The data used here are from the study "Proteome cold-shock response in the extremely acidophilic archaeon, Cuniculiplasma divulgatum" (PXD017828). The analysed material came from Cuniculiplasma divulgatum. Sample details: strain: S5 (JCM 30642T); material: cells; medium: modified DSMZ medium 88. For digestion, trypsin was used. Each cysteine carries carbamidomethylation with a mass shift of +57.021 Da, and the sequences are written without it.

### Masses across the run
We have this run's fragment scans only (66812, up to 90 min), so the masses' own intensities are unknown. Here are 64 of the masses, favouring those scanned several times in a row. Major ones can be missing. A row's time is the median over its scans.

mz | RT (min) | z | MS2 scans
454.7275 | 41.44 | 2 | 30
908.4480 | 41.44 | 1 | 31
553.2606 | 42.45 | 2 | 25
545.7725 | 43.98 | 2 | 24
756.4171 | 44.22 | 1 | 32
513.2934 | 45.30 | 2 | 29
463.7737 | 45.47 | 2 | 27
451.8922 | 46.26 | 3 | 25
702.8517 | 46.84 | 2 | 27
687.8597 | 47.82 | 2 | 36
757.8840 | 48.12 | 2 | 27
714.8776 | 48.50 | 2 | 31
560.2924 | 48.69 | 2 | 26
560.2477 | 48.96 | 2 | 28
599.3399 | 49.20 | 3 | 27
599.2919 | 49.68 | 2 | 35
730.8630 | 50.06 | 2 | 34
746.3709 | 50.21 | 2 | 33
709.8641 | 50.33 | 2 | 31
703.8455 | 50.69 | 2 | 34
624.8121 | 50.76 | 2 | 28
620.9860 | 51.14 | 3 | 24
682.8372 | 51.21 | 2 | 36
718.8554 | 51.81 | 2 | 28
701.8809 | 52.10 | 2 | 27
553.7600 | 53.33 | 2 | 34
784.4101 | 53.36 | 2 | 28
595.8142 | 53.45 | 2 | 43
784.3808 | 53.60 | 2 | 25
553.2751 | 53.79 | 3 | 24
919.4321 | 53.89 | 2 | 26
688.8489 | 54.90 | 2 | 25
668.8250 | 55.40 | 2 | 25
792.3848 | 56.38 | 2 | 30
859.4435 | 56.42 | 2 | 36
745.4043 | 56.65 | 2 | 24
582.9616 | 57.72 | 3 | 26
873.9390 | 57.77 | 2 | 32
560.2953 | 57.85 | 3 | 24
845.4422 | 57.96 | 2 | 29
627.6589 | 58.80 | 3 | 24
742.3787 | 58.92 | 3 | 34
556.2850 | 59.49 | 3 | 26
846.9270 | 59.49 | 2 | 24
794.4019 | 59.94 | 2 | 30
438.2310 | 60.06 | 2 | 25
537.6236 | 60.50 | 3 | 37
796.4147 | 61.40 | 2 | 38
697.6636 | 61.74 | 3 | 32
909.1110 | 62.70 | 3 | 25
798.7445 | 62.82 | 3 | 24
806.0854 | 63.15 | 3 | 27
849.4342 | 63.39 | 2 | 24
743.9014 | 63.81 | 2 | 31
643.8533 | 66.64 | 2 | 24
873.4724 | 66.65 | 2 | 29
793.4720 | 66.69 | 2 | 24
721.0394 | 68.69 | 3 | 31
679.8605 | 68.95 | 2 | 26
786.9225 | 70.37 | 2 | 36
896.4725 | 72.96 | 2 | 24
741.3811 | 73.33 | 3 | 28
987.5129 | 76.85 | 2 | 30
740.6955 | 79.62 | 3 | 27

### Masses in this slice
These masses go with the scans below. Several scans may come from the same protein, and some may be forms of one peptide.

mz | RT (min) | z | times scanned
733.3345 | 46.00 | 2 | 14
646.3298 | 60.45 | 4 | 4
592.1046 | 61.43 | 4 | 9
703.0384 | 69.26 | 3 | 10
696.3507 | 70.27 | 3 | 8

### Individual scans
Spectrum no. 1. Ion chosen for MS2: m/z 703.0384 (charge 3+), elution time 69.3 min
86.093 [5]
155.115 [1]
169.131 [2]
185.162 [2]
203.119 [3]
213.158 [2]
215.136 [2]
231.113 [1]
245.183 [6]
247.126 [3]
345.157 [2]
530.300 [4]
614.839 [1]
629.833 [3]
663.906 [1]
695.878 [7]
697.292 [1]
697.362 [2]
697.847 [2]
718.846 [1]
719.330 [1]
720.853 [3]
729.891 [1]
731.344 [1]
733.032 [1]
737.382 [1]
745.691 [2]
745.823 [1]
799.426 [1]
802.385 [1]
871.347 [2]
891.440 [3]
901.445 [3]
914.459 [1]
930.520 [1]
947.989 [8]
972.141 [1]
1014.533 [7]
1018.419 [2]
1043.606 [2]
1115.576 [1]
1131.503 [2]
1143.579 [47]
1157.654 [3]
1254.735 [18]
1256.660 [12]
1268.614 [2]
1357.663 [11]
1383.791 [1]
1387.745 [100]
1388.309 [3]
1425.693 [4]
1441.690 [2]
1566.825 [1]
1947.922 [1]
Best hit: VIISEALIAEVEHQANQSR
Match probability: 60%
Not ruled out: n/a
Protein: PilT family ATPase (CSP5_1406, A0A1N5VK35), if the peptide is right
Annotation: a2 = 185.162, b2 = 213.158, prec-NH3 3+ = 697.362, y16 2+ = 891.440, y17 2+ = 947.989, y11 = 1268.614

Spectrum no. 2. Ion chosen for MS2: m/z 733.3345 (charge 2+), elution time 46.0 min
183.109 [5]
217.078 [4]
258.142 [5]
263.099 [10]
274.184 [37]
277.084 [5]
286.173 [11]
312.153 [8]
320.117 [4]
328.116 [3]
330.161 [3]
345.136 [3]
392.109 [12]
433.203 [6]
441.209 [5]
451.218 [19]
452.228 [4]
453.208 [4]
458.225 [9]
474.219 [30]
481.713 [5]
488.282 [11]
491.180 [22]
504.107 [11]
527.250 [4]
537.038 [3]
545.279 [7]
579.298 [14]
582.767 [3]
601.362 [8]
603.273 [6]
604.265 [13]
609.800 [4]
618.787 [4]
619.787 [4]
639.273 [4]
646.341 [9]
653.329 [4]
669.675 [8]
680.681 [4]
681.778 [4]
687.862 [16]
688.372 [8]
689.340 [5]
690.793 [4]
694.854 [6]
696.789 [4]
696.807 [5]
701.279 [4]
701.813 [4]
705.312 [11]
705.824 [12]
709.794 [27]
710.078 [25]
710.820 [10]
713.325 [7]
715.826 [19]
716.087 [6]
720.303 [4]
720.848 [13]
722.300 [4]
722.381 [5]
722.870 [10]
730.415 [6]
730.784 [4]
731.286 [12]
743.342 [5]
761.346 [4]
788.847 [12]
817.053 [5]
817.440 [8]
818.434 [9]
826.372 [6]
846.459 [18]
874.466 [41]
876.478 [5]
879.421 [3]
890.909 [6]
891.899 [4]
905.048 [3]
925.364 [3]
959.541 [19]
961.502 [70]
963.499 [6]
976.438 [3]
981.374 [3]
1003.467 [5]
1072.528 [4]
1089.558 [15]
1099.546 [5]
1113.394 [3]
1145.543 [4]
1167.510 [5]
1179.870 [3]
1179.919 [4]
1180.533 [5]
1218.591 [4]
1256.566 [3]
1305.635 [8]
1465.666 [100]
Best hit: GIQCQYLEPDDK
Match probability: 90%
Not ruled out: n/a
Protein: PilT family ATPase (CSP5_1406, A0A1N5VK35)
Annotation: y4 = 474.219, y5 = 603.273, y10-H2O 2+ = 639.273, y7 = 879.421, y9 = 1167.510, prec = 1465.666

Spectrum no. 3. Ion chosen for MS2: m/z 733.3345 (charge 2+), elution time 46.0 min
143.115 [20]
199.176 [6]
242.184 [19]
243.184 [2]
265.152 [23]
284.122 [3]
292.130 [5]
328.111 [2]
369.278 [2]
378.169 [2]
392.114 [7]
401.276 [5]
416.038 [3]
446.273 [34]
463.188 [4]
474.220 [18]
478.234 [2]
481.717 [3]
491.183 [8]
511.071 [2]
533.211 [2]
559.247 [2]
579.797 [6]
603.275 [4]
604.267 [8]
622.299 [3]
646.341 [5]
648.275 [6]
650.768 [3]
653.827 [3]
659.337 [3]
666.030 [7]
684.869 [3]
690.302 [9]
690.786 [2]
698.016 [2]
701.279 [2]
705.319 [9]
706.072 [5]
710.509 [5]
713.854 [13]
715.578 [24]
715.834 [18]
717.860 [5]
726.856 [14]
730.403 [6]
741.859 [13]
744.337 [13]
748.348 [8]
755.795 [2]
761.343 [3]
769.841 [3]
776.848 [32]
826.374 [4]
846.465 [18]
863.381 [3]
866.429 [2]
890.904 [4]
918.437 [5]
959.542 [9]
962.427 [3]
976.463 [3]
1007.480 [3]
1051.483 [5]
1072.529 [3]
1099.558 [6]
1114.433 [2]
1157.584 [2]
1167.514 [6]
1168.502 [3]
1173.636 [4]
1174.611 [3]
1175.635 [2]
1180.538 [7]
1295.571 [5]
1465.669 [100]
Same precursor as scan 2 and at about the same time. Recurring here: that scan's y4, y5 and y9.
Best hit: GIQCQYLEPDDK
Match probability: 90%
Not ruled out: n/a
Protein: PilT family ATPase (CSP5_1406, A0A1N5VK35)
Annotation: y4 = 474.220, y5 = 603.275, y8 = 1007.480, y9 = 1167.514, y10 = 1295.571, prec = 1465.669

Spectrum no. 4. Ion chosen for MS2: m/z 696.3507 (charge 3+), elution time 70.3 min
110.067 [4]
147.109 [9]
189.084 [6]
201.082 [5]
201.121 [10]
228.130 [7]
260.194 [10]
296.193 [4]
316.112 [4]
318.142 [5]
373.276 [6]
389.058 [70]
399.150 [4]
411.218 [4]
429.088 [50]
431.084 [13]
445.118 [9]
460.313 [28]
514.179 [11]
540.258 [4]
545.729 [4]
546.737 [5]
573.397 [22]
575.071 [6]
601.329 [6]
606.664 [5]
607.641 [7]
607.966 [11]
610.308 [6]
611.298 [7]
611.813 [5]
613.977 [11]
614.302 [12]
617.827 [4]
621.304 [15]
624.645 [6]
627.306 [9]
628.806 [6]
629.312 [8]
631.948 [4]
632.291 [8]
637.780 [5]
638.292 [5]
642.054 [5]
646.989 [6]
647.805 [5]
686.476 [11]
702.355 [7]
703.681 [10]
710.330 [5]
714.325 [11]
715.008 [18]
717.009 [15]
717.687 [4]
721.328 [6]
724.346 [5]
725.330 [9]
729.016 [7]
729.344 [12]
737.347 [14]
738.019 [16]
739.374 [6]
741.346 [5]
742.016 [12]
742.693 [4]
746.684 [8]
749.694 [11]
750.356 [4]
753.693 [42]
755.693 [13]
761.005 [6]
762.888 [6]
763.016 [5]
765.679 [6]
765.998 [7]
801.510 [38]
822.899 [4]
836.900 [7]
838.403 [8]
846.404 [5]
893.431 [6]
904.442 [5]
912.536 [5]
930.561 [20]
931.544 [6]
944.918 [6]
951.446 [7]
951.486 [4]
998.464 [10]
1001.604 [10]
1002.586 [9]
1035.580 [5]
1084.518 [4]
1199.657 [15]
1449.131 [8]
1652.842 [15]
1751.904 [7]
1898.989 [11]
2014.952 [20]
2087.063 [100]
Best hit: STFVQALADHLNDQGMIVK
Match probability: 30%
Not ruled out: n/a
Protein: PilT family ATPase (CSP5_1406, A0A1N5VK35), if the peptide is right
Annotation: y1 = 147.109, b2 = 189.084, b3-H2O = 318.142, y14 2+ = 762.888, y8 = 904.442, y15 = 1652.842, y16 = 1751.904, y17 = 1898.989

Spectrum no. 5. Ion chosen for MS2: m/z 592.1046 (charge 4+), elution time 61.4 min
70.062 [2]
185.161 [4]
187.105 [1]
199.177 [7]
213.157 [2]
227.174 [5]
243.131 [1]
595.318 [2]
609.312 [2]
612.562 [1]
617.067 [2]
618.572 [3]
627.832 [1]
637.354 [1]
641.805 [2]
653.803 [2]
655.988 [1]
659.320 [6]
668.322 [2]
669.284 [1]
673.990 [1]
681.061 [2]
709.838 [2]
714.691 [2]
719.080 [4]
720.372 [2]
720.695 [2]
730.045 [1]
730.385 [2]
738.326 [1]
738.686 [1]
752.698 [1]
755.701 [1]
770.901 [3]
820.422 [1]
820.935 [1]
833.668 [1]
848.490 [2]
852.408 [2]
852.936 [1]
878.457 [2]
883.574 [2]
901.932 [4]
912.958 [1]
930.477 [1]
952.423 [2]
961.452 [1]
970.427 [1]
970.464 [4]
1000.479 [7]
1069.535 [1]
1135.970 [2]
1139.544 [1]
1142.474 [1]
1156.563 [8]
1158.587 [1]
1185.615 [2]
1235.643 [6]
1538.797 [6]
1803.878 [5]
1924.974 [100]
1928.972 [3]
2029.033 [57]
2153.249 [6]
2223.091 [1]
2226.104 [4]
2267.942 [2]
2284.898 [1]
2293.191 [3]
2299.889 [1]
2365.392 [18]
Best hit: IVIARPPFSSTAEITAVRPVIK
Match probability: 60%
Not ruled out: n/a
Protein: PilT family ATPase (CSP5_1406, A0A1N5VK35), if the peptide is right
Annotation: b2 = 213.157, b18 3+ = 637.354, y8 = 883.574, y20 = 2153.249, prec = 2365.392

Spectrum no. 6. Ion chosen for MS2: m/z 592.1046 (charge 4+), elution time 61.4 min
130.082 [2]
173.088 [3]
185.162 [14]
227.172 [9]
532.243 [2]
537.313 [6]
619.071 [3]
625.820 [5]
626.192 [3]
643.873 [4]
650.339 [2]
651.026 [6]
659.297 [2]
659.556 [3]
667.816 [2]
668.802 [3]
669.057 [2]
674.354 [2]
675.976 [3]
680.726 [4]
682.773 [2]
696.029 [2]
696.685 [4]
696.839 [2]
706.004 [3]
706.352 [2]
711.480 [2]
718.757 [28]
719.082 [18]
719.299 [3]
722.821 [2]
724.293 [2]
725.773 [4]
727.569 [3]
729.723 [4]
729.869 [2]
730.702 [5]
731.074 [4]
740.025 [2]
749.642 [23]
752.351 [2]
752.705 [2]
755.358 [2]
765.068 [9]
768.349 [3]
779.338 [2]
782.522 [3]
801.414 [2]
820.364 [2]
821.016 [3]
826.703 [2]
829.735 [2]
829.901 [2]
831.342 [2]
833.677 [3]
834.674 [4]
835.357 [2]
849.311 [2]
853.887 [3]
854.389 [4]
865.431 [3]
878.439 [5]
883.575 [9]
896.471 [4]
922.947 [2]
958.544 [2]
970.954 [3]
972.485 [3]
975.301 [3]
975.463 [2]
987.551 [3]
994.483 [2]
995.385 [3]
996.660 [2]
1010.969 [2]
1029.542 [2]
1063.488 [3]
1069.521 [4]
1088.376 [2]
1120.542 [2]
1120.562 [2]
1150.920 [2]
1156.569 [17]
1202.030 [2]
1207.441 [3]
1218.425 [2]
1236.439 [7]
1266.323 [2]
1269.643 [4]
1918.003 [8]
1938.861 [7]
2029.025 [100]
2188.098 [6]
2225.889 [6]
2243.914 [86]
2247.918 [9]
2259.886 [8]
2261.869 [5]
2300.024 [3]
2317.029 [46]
Best hit: IVIARPPFSSTAEITAVRPVIK
Match probability: 60%
Not ruled out: n/a
Protein: PilT family ATPase (CSP5_1406, A0A1N5VK35), if the peptide is right
Annotation: y19 3+ = 680.726, y7 = 782.522, y8 = 883.575, y9 = 996.660

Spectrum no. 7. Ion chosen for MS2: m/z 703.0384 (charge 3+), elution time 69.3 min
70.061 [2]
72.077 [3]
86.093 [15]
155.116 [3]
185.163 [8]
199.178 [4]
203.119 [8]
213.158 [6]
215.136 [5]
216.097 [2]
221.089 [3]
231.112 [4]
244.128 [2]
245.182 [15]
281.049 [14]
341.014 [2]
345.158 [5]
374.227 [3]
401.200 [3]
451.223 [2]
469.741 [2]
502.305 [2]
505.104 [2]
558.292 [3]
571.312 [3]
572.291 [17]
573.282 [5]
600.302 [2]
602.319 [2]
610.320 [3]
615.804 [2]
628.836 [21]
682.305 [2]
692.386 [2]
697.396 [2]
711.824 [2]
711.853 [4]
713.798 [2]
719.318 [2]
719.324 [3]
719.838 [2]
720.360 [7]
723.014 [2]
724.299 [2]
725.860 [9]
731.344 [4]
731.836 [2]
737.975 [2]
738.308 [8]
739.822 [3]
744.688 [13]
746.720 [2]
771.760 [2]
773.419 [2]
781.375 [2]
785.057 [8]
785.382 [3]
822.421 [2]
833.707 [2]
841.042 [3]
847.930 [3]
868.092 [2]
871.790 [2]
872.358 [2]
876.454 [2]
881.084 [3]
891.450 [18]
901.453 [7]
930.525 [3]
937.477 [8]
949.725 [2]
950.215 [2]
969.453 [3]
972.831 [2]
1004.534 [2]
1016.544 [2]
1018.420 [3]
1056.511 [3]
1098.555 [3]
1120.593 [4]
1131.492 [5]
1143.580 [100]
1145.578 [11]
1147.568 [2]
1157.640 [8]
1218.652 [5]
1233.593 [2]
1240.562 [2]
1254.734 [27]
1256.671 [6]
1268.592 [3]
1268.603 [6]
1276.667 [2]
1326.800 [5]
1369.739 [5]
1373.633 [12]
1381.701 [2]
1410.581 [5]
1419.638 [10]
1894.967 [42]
Best hit: VIISEALIAEVEHQANQSR
Match probability: 90%
Not ruled out: n/a
Protein: PilT family ATPase (CSP5_1406, A0A1N5VK35)
Annotation: a2 = 185.163, b2 = 213.158, y15 2+ = 847.930, y16 2+ = 891.450, y8 = 969.453, y18 2+ = 1004.534, y11 = 1268.603, y12 = 1381.701, y17 = 1894.967

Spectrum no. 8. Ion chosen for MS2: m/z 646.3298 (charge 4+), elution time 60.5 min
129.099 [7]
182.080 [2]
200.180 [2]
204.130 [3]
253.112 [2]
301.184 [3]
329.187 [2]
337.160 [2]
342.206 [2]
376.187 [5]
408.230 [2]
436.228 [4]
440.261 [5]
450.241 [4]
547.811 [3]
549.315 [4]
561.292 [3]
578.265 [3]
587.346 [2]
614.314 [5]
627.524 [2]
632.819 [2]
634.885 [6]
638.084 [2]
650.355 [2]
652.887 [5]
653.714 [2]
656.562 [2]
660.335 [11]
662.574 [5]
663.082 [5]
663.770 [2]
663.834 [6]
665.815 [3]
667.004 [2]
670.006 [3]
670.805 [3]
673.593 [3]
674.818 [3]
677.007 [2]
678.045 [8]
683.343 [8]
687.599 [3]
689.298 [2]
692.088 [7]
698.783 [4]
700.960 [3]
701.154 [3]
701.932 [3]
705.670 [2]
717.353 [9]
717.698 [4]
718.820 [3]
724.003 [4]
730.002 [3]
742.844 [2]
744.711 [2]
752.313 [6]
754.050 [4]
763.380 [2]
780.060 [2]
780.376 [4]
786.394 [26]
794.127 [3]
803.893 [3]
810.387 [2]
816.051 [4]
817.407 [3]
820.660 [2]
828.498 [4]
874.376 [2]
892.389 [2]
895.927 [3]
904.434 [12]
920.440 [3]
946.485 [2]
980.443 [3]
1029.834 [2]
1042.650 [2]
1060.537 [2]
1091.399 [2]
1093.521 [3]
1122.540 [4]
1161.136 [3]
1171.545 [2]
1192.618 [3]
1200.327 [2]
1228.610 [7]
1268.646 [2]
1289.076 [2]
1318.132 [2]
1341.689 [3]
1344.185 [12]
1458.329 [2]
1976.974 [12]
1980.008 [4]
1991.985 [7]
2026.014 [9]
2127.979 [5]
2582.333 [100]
Best hit: unknown

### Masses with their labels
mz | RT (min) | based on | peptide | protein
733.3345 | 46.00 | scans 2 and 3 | GIQCQYLEPDDK | PilT family ATPase (A0A1N5VK35)
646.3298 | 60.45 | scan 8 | unknown | -
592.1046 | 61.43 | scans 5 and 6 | IVIARPPFSSTAEITAVRPVIK (uncertain) | PilT family ATPase (A0A1N5VK35), if the peptide is right
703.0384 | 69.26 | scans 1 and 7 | VIISEALIAEVEHQANQSR | PilT family ATPase (A0A1N5VK35)
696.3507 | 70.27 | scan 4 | STFVQALADHLNDQGMIVK (only a guess) | PilT family ATPase (A0A1N5VK35), if the peptide is right

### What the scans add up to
- Scans 2, 3 and 7: 2 peptides of PilT family ATPase (CSP5_1406, A0A1N5VK35). These scans cover residues 28-46 and 120-131 of its 595 residues. Scans 1, 4, 5 and 6 may belong here too.